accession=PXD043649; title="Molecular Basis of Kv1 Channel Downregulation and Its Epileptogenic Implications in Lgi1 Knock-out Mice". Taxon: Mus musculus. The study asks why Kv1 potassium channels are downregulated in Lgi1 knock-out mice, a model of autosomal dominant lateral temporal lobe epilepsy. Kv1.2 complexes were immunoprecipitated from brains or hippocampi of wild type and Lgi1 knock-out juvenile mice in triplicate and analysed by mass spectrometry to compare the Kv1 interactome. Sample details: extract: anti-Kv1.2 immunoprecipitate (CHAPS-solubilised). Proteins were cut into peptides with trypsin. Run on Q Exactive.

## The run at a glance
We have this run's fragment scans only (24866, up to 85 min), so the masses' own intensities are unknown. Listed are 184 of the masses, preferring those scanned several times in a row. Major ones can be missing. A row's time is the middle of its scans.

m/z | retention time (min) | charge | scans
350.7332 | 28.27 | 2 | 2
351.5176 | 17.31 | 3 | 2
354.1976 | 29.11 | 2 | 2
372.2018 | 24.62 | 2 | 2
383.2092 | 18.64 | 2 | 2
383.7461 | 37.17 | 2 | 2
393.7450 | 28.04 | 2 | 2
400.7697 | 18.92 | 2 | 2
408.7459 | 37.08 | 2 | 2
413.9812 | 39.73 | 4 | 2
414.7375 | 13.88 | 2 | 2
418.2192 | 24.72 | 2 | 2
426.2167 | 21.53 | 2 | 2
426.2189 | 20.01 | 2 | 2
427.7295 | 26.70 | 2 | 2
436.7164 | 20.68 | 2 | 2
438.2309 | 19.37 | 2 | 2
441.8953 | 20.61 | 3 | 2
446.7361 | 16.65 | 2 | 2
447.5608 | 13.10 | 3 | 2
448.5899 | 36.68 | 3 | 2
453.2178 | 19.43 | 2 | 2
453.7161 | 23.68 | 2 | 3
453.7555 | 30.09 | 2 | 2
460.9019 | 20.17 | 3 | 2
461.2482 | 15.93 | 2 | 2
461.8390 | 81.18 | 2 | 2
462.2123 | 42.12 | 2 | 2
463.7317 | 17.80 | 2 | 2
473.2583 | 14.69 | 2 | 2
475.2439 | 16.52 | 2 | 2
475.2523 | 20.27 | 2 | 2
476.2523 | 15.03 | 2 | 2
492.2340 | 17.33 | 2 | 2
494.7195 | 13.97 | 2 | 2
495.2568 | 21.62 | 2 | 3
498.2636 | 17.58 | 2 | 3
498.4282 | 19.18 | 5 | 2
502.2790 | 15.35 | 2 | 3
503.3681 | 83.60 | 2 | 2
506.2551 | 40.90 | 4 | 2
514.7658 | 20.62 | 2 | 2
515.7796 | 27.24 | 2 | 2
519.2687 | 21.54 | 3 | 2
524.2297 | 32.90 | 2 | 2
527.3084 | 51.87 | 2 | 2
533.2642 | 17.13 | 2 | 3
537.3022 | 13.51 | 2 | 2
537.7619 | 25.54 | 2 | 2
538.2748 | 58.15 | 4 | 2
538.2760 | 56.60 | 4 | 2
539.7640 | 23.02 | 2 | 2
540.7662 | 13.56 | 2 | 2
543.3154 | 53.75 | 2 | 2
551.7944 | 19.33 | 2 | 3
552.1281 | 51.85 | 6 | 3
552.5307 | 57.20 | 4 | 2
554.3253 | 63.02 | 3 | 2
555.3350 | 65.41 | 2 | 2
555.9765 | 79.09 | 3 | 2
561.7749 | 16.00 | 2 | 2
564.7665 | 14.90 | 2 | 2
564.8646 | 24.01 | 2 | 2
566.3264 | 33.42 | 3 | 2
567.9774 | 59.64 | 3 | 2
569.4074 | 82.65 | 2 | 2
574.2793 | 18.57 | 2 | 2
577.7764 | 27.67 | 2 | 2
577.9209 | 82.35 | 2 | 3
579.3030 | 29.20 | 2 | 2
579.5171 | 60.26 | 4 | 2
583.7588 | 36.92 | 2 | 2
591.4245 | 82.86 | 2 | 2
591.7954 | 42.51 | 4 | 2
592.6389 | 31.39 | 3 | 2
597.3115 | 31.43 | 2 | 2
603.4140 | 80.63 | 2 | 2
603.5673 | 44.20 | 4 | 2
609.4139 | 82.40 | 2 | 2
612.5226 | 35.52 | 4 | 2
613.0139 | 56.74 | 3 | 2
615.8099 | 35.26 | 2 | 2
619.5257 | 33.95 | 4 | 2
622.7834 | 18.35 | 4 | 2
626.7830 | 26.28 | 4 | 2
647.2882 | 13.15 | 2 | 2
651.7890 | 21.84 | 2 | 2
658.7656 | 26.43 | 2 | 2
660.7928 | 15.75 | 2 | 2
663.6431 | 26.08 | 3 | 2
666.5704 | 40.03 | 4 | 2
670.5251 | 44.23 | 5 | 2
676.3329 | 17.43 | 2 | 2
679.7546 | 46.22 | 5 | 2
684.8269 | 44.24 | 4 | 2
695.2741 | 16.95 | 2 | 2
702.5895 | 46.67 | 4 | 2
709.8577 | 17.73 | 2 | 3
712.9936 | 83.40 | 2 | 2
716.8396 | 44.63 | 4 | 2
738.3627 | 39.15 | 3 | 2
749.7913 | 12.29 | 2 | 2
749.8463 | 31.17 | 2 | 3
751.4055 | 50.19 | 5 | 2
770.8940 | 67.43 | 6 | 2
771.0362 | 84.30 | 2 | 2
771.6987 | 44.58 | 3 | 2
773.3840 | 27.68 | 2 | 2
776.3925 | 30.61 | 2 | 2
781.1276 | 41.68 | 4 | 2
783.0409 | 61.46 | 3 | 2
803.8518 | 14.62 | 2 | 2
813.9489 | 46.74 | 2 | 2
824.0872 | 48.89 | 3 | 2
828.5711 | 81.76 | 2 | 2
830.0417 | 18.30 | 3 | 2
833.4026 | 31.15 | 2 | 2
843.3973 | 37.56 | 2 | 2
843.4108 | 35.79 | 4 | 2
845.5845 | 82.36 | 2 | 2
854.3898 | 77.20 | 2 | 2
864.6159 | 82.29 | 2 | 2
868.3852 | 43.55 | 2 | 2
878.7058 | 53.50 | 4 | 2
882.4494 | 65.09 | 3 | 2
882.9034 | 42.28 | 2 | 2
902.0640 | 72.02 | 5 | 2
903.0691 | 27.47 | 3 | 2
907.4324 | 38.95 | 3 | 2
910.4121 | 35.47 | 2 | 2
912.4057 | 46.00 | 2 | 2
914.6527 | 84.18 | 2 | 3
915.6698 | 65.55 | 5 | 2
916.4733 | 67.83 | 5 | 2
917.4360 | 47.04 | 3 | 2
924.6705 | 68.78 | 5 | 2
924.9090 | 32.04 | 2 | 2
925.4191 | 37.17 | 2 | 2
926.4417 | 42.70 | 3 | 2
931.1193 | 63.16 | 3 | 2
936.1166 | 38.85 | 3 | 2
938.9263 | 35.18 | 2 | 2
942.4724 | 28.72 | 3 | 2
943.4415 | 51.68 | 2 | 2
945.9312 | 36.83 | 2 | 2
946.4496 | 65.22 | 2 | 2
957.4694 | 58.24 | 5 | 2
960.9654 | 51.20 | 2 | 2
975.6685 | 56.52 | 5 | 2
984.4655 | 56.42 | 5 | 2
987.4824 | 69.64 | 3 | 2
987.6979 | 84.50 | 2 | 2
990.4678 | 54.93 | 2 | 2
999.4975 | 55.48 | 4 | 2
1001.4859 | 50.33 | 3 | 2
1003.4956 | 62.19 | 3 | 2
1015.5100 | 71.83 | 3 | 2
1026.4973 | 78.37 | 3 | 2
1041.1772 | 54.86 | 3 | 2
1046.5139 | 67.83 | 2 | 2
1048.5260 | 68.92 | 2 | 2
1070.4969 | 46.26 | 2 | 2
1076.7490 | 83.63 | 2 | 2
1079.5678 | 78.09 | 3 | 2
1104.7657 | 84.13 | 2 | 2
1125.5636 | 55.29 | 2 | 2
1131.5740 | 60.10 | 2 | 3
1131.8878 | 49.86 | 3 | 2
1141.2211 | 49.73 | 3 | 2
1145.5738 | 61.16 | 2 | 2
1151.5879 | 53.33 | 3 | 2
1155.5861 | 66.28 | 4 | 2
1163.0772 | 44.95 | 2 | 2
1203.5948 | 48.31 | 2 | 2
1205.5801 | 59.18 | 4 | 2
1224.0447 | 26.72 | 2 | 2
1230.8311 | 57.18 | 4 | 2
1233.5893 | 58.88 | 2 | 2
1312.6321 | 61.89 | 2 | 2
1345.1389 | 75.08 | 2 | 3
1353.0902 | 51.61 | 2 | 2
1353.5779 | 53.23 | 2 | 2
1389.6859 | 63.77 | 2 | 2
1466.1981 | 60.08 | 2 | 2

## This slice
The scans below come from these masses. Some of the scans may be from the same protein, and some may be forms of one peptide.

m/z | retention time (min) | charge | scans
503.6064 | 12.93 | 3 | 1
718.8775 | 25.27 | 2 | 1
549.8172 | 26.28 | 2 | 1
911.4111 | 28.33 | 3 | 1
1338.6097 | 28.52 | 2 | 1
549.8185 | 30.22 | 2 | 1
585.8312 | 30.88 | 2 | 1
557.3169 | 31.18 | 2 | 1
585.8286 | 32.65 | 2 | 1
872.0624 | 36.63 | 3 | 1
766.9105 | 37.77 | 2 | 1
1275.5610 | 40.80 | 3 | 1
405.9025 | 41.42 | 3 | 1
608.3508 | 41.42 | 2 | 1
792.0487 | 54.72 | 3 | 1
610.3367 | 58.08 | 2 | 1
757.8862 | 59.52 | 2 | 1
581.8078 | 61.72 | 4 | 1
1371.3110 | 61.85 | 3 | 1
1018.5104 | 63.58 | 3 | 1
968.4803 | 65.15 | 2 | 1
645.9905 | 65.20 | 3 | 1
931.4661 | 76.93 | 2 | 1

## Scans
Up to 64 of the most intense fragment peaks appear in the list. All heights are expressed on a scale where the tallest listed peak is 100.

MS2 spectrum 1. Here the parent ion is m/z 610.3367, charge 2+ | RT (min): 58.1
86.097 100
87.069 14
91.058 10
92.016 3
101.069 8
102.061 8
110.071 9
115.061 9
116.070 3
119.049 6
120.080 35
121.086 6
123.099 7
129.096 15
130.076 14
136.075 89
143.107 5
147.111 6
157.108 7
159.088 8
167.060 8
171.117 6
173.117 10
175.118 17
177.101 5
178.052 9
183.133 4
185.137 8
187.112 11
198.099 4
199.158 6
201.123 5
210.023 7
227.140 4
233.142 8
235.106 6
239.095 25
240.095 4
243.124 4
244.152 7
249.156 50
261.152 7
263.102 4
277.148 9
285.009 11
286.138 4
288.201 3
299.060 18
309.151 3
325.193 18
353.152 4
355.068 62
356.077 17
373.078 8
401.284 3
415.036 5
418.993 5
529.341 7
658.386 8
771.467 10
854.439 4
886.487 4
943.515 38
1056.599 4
Assignment: YLGDLEQLLR
Confidence in the match: medium
Peaks accounted for:
imm(L/I) 86.097
imm(Y) 136.075
a2 249.156
y8 943.515
y1 175.118
y6 771.467
y5 658.386
imm(Q) 101.069
y1-H2O 157.108
y4 529.341
internal LGD 286.138
y9 1056.599
y7 886.487
y3 401.284
y2 288.201

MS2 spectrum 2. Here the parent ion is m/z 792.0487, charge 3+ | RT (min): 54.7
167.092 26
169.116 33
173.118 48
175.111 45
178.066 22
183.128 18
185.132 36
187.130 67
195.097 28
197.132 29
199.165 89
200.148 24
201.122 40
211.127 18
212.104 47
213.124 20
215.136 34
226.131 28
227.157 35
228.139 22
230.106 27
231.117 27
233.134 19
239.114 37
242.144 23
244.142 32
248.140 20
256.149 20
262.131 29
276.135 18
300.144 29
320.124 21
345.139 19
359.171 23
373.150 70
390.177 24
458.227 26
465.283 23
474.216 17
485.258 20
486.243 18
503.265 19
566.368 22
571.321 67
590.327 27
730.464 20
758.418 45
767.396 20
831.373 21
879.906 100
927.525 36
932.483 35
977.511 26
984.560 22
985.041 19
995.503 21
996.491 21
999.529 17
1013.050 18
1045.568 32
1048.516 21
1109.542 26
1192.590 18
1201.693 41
Assignment: QFNLIPPVC[Carbamidomethyl]EQAENHFFQR
Confidence in the match: fairly high
Source protein: Potassium voltage-gated channel, shaker-related subfamily, beta member 3 (Kcnab3, Q8VD73)
Peaks accounted for:
y14++ 879.906
b3-NH3 373.150
b3 390.177
y5-NH3++ 359.171
y8 1048.516
y13++ 831.373
b4-H2O 485.258
a2 248.140
b4 503.265
b2 276.135
b4-NH3 486.243

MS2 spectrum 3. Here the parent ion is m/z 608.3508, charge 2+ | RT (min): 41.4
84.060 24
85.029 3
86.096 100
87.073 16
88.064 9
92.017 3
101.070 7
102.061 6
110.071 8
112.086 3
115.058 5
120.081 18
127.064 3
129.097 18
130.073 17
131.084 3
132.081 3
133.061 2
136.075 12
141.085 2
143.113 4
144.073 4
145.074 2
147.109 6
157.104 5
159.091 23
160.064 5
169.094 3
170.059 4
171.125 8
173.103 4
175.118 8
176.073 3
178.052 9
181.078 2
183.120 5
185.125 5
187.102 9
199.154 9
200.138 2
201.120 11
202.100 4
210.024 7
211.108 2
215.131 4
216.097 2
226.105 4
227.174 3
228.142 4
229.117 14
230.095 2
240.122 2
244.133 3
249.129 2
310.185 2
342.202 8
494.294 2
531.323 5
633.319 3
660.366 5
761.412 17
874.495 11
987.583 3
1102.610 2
Assignment: IDILTELRDK
Confidence in the match: high
Source protein: Kinesin-like protein KIF2A (Kif2a, P28740)
Peaks accounted for:
imm(L/I) 86.096
y6 761.412
b2 229.117
y7 874.495
a2 201.120
b3 342.202
y4 531.323
y5 660.366
imm(R-NH3) 112.086
y8 987.583
y9 1102.610
b2-H2O 211.108
y8++ 494.294

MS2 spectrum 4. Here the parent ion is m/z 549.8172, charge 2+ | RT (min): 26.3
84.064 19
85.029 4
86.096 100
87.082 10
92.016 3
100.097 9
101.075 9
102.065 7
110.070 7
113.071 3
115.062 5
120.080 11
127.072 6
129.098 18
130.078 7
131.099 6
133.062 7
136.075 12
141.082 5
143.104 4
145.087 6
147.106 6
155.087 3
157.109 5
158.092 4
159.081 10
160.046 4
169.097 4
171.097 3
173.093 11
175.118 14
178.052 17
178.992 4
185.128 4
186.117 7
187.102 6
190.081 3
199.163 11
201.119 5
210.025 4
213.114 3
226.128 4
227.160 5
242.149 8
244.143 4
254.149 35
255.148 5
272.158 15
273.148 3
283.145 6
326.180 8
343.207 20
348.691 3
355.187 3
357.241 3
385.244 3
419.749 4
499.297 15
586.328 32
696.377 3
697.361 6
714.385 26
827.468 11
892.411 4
Assignment: ALSLKPQE[Carbamidomethyl]R
Confidence in the match: very low
Other possibilities: ALSLK[Carbamidomethyl]PQER (very low)
Source protein: Dystonin (Dst, Q91ZU6), if the peptide is right
Peaks accounted for (top candidate):
imm(L/I) 86.096
b3-H2O 254.149
y5 714.385
b3 272.158
y1 175.118
y6 827.468
y5-NH3 697.361
y1-H2O 157.109
b2 185.128
y1-NH3 158.092
y5-H2O 696.377
b4 385.244
y5-H2O++ 348.691

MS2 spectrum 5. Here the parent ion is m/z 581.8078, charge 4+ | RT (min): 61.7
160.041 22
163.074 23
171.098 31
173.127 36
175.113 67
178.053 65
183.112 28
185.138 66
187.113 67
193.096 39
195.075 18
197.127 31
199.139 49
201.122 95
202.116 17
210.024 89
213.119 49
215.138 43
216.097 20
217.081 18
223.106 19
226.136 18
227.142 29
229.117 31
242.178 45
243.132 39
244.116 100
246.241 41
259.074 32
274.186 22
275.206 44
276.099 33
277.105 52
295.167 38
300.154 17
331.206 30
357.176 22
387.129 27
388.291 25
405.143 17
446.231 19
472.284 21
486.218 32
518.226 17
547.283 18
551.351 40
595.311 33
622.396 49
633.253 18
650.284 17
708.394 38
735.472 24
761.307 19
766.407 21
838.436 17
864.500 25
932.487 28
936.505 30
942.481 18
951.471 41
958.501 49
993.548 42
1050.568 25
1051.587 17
Assignment: [Carbamidomethyl]-ADLEM[Oxidation]QIESLKEELAYLKK
Confidence in the match: low
Other possibilities: ADLE[Carbamidomethyl]M[Oxidation]QIESLKEELAYLKK (very low); AD[Carbamidomethyl]LEM[Oxidation]QIESLKEELAYLKK (very low)
Source protein: Keratin, type I cytoskeletal 14 (KRT14, P02533, Homo sapiens) (or a close relative), a common contaminant, if the peptide is right
Peaks accounted for (top candidate):
y5 622.396
y2 275.206
y8 993.548
y4 551.351
b4 486.218
y3 388.291
y6 735.472
b3 357.176
a2 216.097
b6 761.307
b5 633.253

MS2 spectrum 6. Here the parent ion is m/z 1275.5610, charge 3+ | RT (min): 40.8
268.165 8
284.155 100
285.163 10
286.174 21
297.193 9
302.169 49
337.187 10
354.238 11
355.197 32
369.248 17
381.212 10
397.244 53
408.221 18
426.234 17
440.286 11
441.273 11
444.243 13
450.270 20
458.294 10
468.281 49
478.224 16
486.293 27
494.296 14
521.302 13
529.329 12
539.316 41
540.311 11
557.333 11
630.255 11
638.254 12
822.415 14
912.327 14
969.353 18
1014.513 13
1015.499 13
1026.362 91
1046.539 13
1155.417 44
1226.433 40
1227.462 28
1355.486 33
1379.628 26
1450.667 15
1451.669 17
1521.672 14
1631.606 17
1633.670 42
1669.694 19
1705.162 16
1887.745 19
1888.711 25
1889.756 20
Assignment: SLTLAAPGEVRGPEGEQQDAGEFQEAEGGGGC[Carbamidomethyl]C[Carbamidomethyl]SSER with an M+2 precursor
Confidence in the match: fairly high
Source protein: Potassium voltage-gated channel subfamily A member 6 (Kcna6, Q61923)
Peaks accounted for:
b3-H2O 284.155
y10 1026.362
b4-H2O 397.244
b3 302.169
b5-H2O 468.281
y11 1155.417
y31++ 1633.670
b6-H2O 539.316
y12 1226.433
y13 1355.486
b5 486.293
internal TLA 286.174
y18 1887.745
y9 969.353
y4 478.224
y8 912.327
a6 529.329
y5 638.254
b6 557.333
a5 458.294
internal TLA-H2O 268.165

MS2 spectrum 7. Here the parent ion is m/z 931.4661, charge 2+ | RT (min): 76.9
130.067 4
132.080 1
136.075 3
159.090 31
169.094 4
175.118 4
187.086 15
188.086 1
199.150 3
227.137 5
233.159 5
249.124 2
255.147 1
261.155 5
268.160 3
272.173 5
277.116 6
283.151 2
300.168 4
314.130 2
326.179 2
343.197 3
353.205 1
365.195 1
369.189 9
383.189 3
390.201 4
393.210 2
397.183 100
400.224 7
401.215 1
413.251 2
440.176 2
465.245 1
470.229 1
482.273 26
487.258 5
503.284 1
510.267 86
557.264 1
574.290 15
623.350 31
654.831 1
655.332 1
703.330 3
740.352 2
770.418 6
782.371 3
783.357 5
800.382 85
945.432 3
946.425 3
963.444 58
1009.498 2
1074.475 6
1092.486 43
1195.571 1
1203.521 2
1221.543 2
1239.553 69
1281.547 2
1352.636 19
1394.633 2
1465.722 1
Assignment: [Gln->pyro-Glu]-QVWLLFEYPESSGPAR
Confidence in the match: high
Source protein: Potassium voltage-gated channel subfamily A member 6 (Kcna6, Q61923) (or a close relative)
Peaks accounted for:
b3 397.183
b4 510.267
y8 800.382
y11 1239.553
y9 963.444
y10 1092.486
imm(W) 159.090
b5 623.350
a4 482.273
y12 1352.636
y6 574.290
a3 369.189
y4 400.224
y10-H2O 1074.475
b6 770.418
internal FE 277.116
internal WL-CO 272.173
y5 487.258
y8-NH3 783.357
y1 175.118
internal LFE 390.201
internal PA 169.094
internal WL 300.168
y9-NH3 946.425
y7 703.330
y9-H2O 945.432
y8-H2O 782.371
imm(Y) 136.075
y11-H2O 1221.543
y3-NH3 326.179
internal FEY 440.176
internal PES 314.130
internal WLL 413.251
internal LLFE 503.284
y6-NH3 557.264
y13 1465.722
y5-NH3 470.229

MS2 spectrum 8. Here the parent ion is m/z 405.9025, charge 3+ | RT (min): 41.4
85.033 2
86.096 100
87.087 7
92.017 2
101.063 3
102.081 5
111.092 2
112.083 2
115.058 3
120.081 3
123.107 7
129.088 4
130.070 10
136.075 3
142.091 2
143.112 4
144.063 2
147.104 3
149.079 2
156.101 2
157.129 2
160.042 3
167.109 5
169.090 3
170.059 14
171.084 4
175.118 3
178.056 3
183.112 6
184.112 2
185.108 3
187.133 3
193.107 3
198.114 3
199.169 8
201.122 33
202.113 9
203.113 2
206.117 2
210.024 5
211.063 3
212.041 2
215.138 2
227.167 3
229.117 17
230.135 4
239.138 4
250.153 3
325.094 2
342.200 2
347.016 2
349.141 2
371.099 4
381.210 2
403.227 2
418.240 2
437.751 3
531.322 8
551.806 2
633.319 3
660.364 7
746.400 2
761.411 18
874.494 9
The same neutral mass as scan 3, in a different charge state and at about the same time. The peaks in common include that scan's b2, b3, y4, y5, y6 and y7.
Assignment: IDILTELRDK
Confidence in the match: high
Source protein: Kinesin-like protein KIF2A (Kif2a, P28740)
Peaks accounted for:
imm(L/I) 86.096
a2 201.122
y6 761.411
b2 229.117
y7 874.494
y4 531.322
y5 660.364
y7++ 437.751
y6++ 381.210
internal LT 215.138
y9++ 551.806
b3 342.200
y3 418.240

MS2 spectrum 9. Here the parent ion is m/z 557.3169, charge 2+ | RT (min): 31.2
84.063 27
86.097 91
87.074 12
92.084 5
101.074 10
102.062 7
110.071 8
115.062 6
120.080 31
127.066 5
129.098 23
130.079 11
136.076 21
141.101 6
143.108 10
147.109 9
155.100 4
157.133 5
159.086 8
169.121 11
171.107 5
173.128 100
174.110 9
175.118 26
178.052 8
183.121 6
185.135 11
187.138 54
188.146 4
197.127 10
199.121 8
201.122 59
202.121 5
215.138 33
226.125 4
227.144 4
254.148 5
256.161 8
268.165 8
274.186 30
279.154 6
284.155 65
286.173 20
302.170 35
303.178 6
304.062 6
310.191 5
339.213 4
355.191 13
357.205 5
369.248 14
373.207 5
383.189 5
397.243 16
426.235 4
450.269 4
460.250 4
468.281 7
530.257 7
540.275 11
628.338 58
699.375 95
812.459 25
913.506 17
Assignment: SLTLAAPGEVR
Confidence in the match: high
Source protein: Potassium voltage-gated channel subfamily A member 6 (Kcna6, Q61923)
Peaks accounted for:
a2 173.128
y7 699.375
imm(L/I) 86.097
b3-H2O 284.155
b2 201.122
y6 628.338
b3 302.170
internal LT 215.138
y2 274.186
y1 175.118
y8 812.459
internal TLA 286.173
y9 913.506
b4-H2O 397.243
y5-NH3 540.275
internal LT-H2O 197.127
internal TLA-H2O 268.165
b5-H2O 468.281
y5++ 279.154
internal PGEV 383.189
y4 460.250

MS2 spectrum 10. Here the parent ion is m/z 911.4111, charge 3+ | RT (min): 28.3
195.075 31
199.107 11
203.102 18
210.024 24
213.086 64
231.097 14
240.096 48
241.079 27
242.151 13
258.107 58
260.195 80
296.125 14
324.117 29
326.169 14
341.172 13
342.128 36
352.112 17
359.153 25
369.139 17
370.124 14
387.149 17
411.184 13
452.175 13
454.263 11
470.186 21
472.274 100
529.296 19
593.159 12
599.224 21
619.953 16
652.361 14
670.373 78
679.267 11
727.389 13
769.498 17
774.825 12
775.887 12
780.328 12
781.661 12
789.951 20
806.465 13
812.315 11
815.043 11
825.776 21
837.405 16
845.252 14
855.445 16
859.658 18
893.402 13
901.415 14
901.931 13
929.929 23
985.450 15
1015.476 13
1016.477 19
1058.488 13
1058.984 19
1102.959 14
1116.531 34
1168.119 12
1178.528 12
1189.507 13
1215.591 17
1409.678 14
Assignment: ETEQEEQGQYTH[Carbamidomethyl]VTC[Carbamidomethyl]GQPTPDLK
Confidence in the match: fairly high
Source protein: Potassium voltage-gated channel subfamily A member 6 (Kcna6, Q61923)
Peaks accounted for:
y4 472.274
y2 260.195
y6 670.373
b2-H2O 213.086
internal EQ 258.107
internal EQ-H2O 240.096
b3-H2O 342.128
y10 1116.531
internal TEQ 359.153
y16++ 929.929
b5-H2O 599.224
b4-H2O 470.186
y18++ 13C 1058.984
a2 203.102
y11 1215.591
internal EQE-H2O 369.139
internal EQE 387.149
y14++ 837.405
y8 855.445
y17-NH3++ 985.450
internal PDL 326.169
y6-H2O 652.361
y12 1409.678
y15++ 901.415
b2 231.097
y9 1015.476
y18++ 1058.488
internal PTPD 411.184
y20-NH3++ 1178.528
y4-H2O 454.263
internal PT 199.107

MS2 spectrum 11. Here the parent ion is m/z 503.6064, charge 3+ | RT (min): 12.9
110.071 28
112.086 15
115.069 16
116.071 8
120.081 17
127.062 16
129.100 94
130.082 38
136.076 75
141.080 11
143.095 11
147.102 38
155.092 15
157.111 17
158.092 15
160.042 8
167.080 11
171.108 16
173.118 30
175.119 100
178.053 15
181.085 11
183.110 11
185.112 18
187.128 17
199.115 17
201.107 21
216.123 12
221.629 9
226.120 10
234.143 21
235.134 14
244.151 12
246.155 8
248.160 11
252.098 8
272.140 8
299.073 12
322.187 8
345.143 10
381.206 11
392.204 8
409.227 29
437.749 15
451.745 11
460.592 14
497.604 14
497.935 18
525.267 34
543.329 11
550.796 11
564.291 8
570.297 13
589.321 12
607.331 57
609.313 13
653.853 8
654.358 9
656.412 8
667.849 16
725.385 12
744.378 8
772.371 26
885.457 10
Assignment: ERRPSYLPTPHR
Confidence in the match: fairly high
Source protein: Potassium voltage-gated channel subfamily A member 6 (Kcna6, Q61923)
Peaks accounted for:
y1 175.119
imm(Y) 136.076
y5 607.331
y3 409.227
imm(H) 110.071
b6-NH3 772.371
parent-NH3+++ 497.935
b11++ 667.849
imm(R-NH3) 112.086
y1-NH3 158.092
parent-H2O+++ 497.604
y11+++ 460.592
b5-NH3 609.313
y5-H2O 589.321
b7++ 451.745
b9++ 550.796
b7-NH3 885.457
b3++ 221.629
y3-NH3 392.204

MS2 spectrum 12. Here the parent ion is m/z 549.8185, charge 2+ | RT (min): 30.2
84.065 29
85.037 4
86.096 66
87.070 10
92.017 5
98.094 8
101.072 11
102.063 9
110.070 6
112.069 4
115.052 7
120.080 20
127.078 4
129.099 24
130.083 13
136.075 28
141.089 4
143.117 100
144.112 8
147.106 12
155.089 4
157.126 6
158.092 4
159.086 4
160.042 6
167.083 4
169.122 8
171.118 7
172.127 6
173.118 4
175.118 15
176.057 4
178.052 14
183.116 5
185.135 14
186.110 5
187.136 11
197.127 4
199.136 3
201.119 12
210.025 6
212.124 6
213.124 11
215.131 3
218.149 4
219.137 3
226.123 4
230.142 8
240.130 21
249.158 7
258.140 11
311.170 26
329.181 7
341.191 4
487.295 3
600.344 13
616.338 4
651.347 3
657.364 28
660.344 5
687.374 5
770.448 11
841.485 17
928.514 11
Assignment: [Carbamidomethyl]-ALSLKPQER
Confidence in the match: very low
Source protein: Dystonin (Dst, Q91ZU6), if the peptide is right
Peaks accounted for:
imm(L/I) 86.096
y5 657.364
b3-H2O 311.170
y1 175.118
y6 770.448
a1 101.072
b3 329.181
y1-NH3 158.092

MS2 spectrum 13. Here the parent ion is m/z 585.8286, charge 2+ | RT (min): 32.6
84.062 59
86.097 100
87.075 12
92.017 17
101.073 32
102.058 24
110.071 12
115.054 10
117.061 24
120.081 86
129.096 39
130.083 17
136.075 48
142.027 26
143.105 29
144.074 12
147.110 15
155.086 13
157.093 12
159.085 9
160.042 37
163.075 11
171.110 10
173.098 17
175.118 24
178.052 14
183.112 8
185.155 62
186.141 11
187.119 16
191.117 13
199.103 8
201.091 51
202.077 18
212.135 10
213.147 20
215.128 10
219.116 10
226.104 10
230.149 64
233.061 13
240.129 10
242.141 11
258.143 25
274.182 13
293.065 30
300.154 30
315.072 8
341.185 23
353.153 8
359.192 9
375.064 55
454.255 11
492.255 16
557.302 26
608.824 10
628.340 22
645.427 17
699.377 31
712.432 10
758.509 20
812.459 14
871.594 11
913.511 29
Compared with scan 9, this peptide measures about 57.02 Da heavier. Shared peaks include that scan's y1, y6, y7, y8 and y9. Shifted by that mass: scan 9's b2 to 258.143, b3 to 359.192.
Assignment: [Carbamidomethyl]-SLTLAAPGEVR
Confidence in the match: medium
Source protein: Potassium voltage-gated channel subfamily A member 6 (Kcna6, Q61923), if the peptide is right
Peaks accounted for:
imm(L/I) 86.097
a2 230.149
y7 699.377
y9 913.511
y5 557.302
b2 258.143
y1 175.118
b3-H2O 341.185
y6 628.340
y8 812.459
b3 359.192

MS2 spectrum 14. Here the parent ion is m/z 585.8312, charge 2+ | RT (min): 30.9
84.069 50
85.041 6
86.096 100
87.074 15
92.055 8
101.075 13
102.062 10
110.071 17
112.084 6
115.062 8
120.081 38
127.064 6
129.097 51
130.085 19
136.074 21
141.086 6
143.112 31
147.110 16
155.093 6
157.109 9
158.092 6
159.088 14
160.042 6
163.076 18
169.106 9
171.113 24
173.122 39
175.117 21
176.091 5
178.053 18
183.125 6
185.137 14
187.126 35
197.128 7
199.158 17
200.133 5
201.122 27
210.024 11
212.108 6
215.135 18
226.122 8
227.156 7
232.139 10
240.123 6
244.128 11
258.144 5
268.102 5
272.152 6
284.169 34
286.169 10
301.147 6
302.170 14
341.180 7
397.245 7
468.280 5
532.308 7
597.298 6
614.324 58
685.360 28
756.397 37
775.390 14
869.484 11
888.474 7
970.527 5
Relative to scan 9, this peptide measures about 57.03 Da heavier. Recurring here: scan 9's b2, b3 and y1. Shifted by that mass: that scan's y6 to 685.360, y7 to 756.397, y8 to 869.484, y9 to 970.527.
Assignment: SLTLAAPGE[Carbamidomethyl]VR
Confidence in the match: medium
Source protein: Potassium voltage-gated channel subfamily A member 6 (Kcna6, Q61923), if the peptide is right
Peaks accounted for:
imm(L/I) 86.096
y5 614.324
y7 756.397
y6 685.360
b2 201.122
y1 175.117
b3 302.170
y8 869.484
y1-H2O 157.109
b4-H2O 397.245
y5-NH3 597.298
y1-NH3 158.092
b5-H2O 468.280
y9 970.527

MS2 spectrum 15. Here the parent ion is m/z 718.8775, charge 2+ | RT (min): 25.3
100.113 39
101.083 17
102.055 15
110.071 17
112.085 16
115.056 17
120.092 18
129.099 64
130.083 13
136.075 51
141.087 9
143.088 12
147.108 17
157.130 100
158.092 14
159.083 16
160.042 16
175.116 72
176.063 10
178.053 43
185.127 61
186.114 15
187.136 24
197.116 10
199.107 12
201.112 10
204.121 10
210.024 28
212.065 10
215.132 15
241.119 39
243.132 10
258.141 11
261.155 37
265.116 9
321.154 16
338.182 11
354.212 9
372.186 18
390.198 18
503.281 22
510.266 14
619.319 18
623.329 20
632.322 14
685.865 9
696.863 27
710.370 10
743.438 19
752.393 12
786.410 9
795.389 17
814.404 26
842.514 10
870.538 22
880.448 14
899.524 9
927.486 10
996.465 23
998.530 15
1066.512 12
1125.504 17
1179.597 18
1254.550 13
Assignment: TRLE[Carbamidomethyl]QEIATYR
Confidence in the match: fairly high
Source protein: Keratin, type I cytoskeletal 14 (KRT14, P02533, Homo sapiens) (or a close relative), a common contaminant
Peaks accounted for:
y1 175.116
imm(Y) 136.075
b6 814.404
y9 1179.597
y2-NH3 321.154
b8 998.530
imm(E) 102.055
y4 510.266
y7 880.448
y1-NH3 158.092
y6 752.393
y8 1066.512
y2 338.182
b7 927.486
parent-NH3++ 710.370
b3-NH3 354.212
a6 786.410

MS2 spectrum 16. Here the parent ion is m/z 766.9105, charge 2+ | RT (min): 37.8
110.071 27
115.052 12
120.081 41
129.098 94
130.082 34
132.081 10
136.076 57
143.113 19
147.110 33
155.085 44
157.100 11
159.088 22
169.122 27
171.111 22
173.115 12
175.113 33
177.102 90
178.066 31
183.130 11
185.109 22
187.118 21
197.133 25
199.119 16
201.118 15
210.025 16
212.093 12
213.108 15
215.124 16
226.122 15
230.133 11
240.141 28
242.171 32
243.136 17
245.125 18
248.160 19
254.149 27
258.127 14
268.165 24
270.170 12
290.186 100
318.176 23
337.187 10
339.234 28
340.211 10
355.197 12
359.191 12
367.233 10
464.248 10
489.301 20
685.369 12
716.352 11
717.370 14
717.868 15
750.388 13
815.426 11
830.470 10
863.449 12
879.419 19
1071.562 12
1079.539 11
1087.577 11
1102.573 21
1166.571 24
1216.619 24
Assignment: VPGISSIEQGM[Oxidation]TGLK
Confidence in the match: fairly high
Source protein: YTH domain-containing family protein 3 (Ythdf3, Q8BYK6)
Peaks accounted for:
b3 254.149
y11 1166.571
y11-CH4SO 1102.573
y8 879.419
y14++ 13C 717.868
y14++ 717.370
y7 750.388
y14-CH4SO++ 685.369
y10 1079.539
y8-CH4SO 815.426
b4 367.233

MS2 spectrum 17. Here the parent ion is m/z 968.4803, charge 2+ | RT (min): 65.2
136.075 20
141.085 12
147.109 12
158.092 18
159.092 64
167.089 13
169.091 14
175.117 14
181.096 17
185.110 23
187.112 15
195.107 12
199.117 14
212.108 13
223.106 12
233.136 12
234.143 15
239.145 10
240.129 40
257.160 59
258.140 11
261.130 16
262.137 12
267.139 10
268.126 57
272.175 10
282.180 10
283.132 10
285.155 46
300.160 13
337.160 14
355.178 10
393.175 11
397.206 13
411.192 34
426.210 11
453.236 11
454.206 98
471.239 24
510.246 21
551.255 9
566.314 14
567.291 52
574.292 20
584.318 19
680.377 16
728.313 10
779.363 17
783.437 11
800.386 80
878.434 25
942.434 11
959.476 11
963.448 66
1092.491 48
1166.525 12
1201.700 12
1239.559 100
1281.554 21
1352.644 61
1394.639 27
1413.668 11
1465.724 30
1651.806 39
Assignment: unidentified

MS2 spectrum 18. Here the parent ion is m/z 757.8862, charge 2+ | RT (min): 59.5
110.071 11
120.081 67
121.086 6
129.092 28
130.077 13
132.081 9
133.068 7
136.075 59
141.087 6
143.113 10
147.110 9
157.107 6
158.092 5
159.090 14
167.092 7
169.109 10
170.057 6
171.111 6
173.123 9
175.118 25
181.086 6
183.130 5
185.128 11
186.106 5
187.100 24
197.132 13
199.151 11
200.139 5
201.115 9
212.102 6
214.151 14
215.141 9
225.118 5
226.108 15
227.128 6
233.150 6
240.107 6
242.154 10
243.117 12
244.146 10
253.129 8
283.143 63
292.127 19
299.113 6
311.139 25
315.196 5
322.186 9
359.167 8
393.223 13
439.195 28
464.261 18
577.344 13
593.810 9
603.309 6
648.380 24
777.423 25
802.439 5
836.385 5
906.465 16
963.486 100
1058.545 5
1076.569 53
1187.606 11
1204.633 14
Assignment: FYQLGEEALAAFR
Confidence in the match: high
Source protein: Potassium voltage-gated channel subfamily A member 6 (Kcna6, Q61923)
Peaks accounted for:
y9 963.486
imm(F) 120.081
a2 283.143
imm(Y) 136.075
y10 1076.569
b3 439.195
b2 311.139
y7 777.423
y1 175.118
y6 648.380
internal YQ 292.127
y4 464.261
y8 906.465
y11 1204.633
y5 577.344
y3 393.223
internal AL 185.128
y11-NH3 1187.606
y11-H2O++ 593.810
y2 322.186
internal LG 171.111
imm(F) 13C 121.086
y1-H2O 157.107
y1-NH3 158.092

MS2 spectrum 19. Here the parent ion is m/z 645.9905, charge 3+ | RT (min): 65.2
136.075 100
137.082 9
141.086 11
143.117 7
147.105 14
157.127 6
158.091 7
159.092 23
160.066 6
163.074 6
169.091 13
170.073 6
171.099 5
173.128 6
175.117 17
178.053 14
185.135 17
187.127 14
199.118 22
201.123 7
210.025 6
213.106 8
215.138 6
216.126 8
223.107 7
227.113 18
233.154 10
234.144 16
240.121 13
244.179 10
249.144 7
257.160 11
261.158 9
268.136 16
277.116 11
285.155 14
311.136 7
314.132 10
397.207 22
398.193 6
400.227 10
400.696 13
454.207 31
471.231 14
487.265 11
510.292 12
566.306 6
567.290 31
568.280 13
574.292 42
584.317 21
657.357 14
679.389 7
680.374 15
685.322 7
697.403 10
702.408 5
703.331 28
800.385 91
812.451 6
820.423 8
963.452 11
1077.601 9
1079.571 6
Compared with scan 7, the neutral mass is about 74.03 Da heavier. The peaks in common include scan 7's y1, y4, y5, y6, y7, y8 and y9.
Assignment: [Carbamidomethyl]-QVWLLFEYPESSGPAR
Confidence in the match: low
Source protein: Potassium voltage-gated channel subfamily A member 6 (Kcna6, Q61923) (or a close relative), if the peptide is right
Peaks accounted for:
imm(Y) 136.075
y8 800.385
y6 574.292
b4-NH3 567.290
b3-NH3 454.207
y7 703.331
imm(W) 159.092
b4 584.317
y1 175.117
b5-NH3 680.374
b2 285.155
b3 471.231
y8++ 400.696
a2 257.160
y9 963.452
y5 487.265
internal FE 277.116
y4 400.227
b5 697.403
internal PES 314.132
internal LF 261.158
b5-H2O 679.389
a1 158.091
y7-H2O 685.322
b4-H2O 566.306

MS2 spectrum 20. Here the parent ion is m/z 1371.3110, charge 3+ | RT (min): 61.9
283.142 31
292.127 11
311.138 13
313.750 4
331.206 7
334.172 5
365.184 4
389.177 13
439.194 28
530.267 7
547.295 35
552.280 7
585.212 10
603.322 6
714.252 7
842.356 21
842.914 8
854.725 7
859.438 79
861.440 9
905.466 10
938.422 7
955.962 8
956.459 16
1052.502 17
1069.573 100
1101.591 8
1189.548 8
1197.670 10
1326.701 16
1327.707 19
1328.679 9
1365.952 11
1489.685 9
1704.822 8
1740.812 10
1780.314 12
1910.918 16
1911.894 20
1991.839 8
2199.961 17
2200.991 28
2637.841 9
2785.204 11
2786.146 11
Assignment: FYQLGEEALAAFREDEGC[Carbamidomethyl]LPEGGEDEKPLPSQPFQR with an M+2 precursor
Confidence in the match: fairly high
Source protein: Potassium voltage-gated channel subfamily A member 6 (Kcna6, Q61923)
Peaks accounted for:
y9 1069.573
y7 859.438
y4 547.295
a2 283.142
b3 439.194
y11 13C 1327.707
y17 1910.918
y11 1326.701
y17++ 13C 956.459
b2 311.138
internal YQ 292.127
y10 1197.670
internal PEGGED 585.212
b15 1740.812
y15++ 842.914
y17++ 955.962
y4-NH3 530.267
b8 938.422
b4 552.280

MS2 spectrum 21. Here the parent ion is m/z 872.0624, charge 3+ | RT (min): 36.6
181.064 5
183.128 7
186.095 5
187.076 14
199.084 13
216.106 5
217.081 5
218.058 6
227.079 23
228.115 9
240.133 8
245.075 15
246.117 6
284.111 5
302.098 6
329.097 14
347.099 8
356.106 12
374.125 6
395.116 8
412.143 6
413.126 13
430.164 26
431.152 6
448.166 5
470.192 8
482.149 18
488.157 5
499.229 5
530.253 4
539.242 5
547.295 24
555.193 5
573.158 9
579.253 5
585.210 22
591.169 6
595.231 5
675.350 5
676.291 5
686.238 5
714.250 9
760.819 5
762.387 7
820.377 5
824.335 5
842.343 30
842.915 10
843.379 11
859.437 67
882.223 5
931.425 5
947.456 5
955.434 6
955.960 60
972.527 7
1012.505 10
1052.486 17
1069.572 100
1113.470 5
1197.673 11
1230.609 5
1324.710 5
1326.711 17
Assignment: EDEGC[Carbamidomethyl]LPEGGEDEKPLPSQPFQR
Confidence in the match: high
Source protein: Potassium voltage-gated channel subfamily A member 6 (Kcna6, Q61923)
Peaks accounted for:
y9 1069.572
y7 859.437
y17++ 955.960
y4 547.295
internal PEGGED 585.210
y11 1326.711
b2 245.075
b4-H2O 413.126
b3-H2O 356.106
y10 1197.673
y15++ 842.915
y18++ 1012.505
b5-H2O 573.158
internal EGC[Carbamidomethyl] 347.099
y8 972.527
y6 762.387
internal DEG 302.098
b5 591.169
b3 374.125
internal GC[Carbamidomethyl] 218.058
b6-H2O 686.238
y17-NH3++ 947.456
a2 217.081
y5 675.350

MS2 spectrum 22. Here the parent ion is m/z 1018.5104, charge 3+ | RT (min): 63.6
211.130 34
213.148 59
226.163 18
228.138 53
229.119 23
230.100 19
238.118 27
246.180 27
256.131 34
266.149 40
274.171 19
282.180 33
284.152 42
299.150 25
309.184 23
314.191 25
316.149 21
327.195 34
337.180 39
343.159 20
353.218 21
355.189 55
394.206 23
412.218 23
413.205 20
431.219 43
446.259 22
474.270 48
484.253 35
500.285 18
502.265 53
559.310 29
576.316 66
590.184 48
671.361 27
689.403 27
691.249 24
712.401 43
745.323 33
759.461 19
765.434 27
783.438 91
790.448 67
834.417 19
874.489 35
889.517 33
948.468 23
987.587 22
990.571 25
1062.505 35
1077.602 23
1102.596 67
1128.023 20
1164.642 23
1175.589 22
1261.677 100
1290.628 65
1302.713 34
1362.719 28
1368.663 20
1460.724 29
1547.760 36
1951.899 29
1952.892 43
Assignment: AQTTAPSVYPLAPGC[Carbamidomethyl]GDTTSSTVTLGC[Carbamidomethyl]LVK with an M+1 precursor
Confidence in the match: fairly high
Peaks accounted for:
y7 790.448
y5 576.316
y25++ 1290.628
y4-NH3 502.265
y8 889.517
y2 246.180
y6 689.403
y9 990.571
y10 1077.602
y11 1164.642

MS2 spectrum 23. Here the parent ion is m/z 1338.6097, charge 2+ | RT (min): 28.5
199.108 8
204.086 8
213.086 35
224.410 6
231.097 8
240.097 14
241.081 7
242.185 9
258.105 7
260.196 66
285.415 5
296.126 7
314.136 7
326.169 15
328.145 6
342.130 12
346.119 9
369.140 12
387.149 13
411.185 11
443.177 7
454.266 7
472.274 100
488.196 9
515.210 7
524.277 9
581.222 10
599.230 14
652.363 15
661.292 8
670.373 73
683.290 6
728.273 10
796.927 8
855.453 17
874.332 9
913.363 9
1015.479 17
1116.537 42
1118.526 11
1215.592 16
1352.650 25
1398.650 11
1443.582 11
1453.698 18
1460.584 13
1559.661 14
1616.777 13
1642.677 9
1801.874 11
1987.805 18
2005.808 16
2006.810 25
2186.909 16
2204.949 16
Assignment: ETEQEEQGQYTHVTC[Carbamidomethyl]GQPTPDLK with an M+1 precursor
Confidence in the match: high
Source protein: Potassium voltage-gated channel subfamily A member 6 (Kcna6, Q61923)
Peaks accounted for:
y4 472.274
y6 670.373
y2 260.196
y10 1116.537
b2-H2O 213.086
b17 13C 2006.810
y12 1352.650
b17-H2O 1987.805
y13 1453.698
y8 855.453
y9 1015.479
b19-NH3 2186.909
y11 1215.592
b17 2005.808
y6-H2O 652.363
internal PDL 326.169
b13 1559.661
internal EQ-H2O 240.097
b5-H2O 599.230
internal EQE 387.149
b12 1460.584
y14 1616.777
internal EQE-H2O 369.140
b3-H2O 342.130
internal PTPD 411.185
y16 1801.874
b12-NH3 1443.582
b6-H2O 728.273
b14-H2O 1642.677
b7 874.332
b8-H2O 913.363
y2-H2O 242.185
internal C[Carbamidomethyl]GQ 346.119
b4 488.196
internal PT 199.108
b2 231.097
internal EQ 258.105
y4-H2O 454.266
internal QEEQ 515.210

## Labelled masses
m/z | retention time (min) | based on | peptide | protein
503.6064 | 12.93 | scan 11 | ERRPSYLPTPHR | Kcna6
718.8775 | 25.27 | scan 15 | TRLE[Carbamidomethyl]QEIATYR | KRT14 of Homo sapiens (or a close relative), a contaminant
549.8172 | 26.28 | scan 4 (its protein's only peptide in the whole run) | ALSLKPQE[Carbamidomethyl]R (only a guess) | Dst, if the peptide is right (rests on one peptide)
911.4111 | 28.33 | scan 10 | ETEQEEQGQYTH[Carbamidomethyl]VTC[Carbamidomethyl]GQPTPDLK | Kcna6
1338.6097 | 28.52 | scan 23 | ETEQEEQGQYTHVTC[Carbamidomethyl]GQPTPDLK with an M+1 precursor | Kcna6
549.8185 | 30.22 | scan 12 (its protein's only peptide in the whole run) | [Carbamidomethyl]-ALSLKPQER (only a guess) | Dst, if the peptide is right (rests on one peptide)
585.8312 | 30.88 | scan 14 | SLTLAAPGE[Carbamidomethyl]VR (uncertain) | Kcna6, if the peptide is right
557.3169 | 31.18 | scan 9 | SLTLAAPGEVR | Kcna6
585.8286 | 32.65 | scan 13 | [Carbamidomethyl]-SLTLAAPGEVR (uncertain) | Kcna6, if the peptide is right
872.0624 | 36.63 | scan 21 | EDEGC[Carbamidomethyl]LPEGGEDEKPLPSQPFQR | Kcna6
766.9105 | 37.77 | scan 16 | VPGISSIEQGM[Oxidation]TGLK | Ythdf3
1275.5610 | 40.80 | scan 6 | SLTLAAPGEVRGPEGEQQDAGEFQEAEGGGGC[Carbamidomethyl]C[Carbamidomethyl]SSER with an M+2 precursor | Kcna6
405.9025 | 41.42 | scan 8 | IDILTELRDK | Kif2a
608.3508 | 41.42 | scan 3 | IDILTELRDK | Kif2a
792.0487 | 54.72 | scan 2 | QFNLIPPVC[Carbamidomethyl]EQAENHFFQR | Kcnab3
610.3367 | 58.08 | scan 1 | YLGDLEQLLR (uncertain) | -
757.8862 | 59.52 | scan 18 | FYQLGEEALAAFR | Kcna6
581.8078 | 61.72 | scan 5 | [Carbamidomethyl]-ADLEM[Oxidation]QIESLKEELAYLKK (only a guess) | KRT14 of Homo sapiens (or a close relative), a contaminant, if the peptide is right
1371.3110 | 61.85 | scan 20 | FYQLGEEALAAFREDEGC[Carbamidomethyl]LPEGGEDEKPLPSQPFQR with an M+2 precursor | Kcna6
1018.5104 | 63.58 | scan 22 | AQTTAPSVYPLAPGC[Carbamidomethyl]GDTTSSTVTLGC[Carbamidomethyl]LVK with an M+1 precursor | -
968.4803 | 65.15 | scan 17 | not assigned | -
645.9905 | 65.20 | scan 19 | [Carbamidomethyl]-QVWLLFEYPESSGPAR (uncertain) | Kcna6 (or a close relative), if the peptide is right
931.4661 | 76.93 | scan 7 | [Gln->pyro-Glu]-QVWLLFEYPESSGPAR | Kcna6 (or a close relative)

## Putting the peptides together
- Scans 6, 7, 9, 10, 11, 18, 20, 21 and 23: 8 peptides of Potassium voltage-gated channel subfamily A member 6 (Kcna6, Q61923). These scans cover residues 6-42, 123-174, 468-490 and 507-518 of its 529 residues. 1 of the peptides could also come from a close relative. Scans 13, 14 and 19 may belong here too.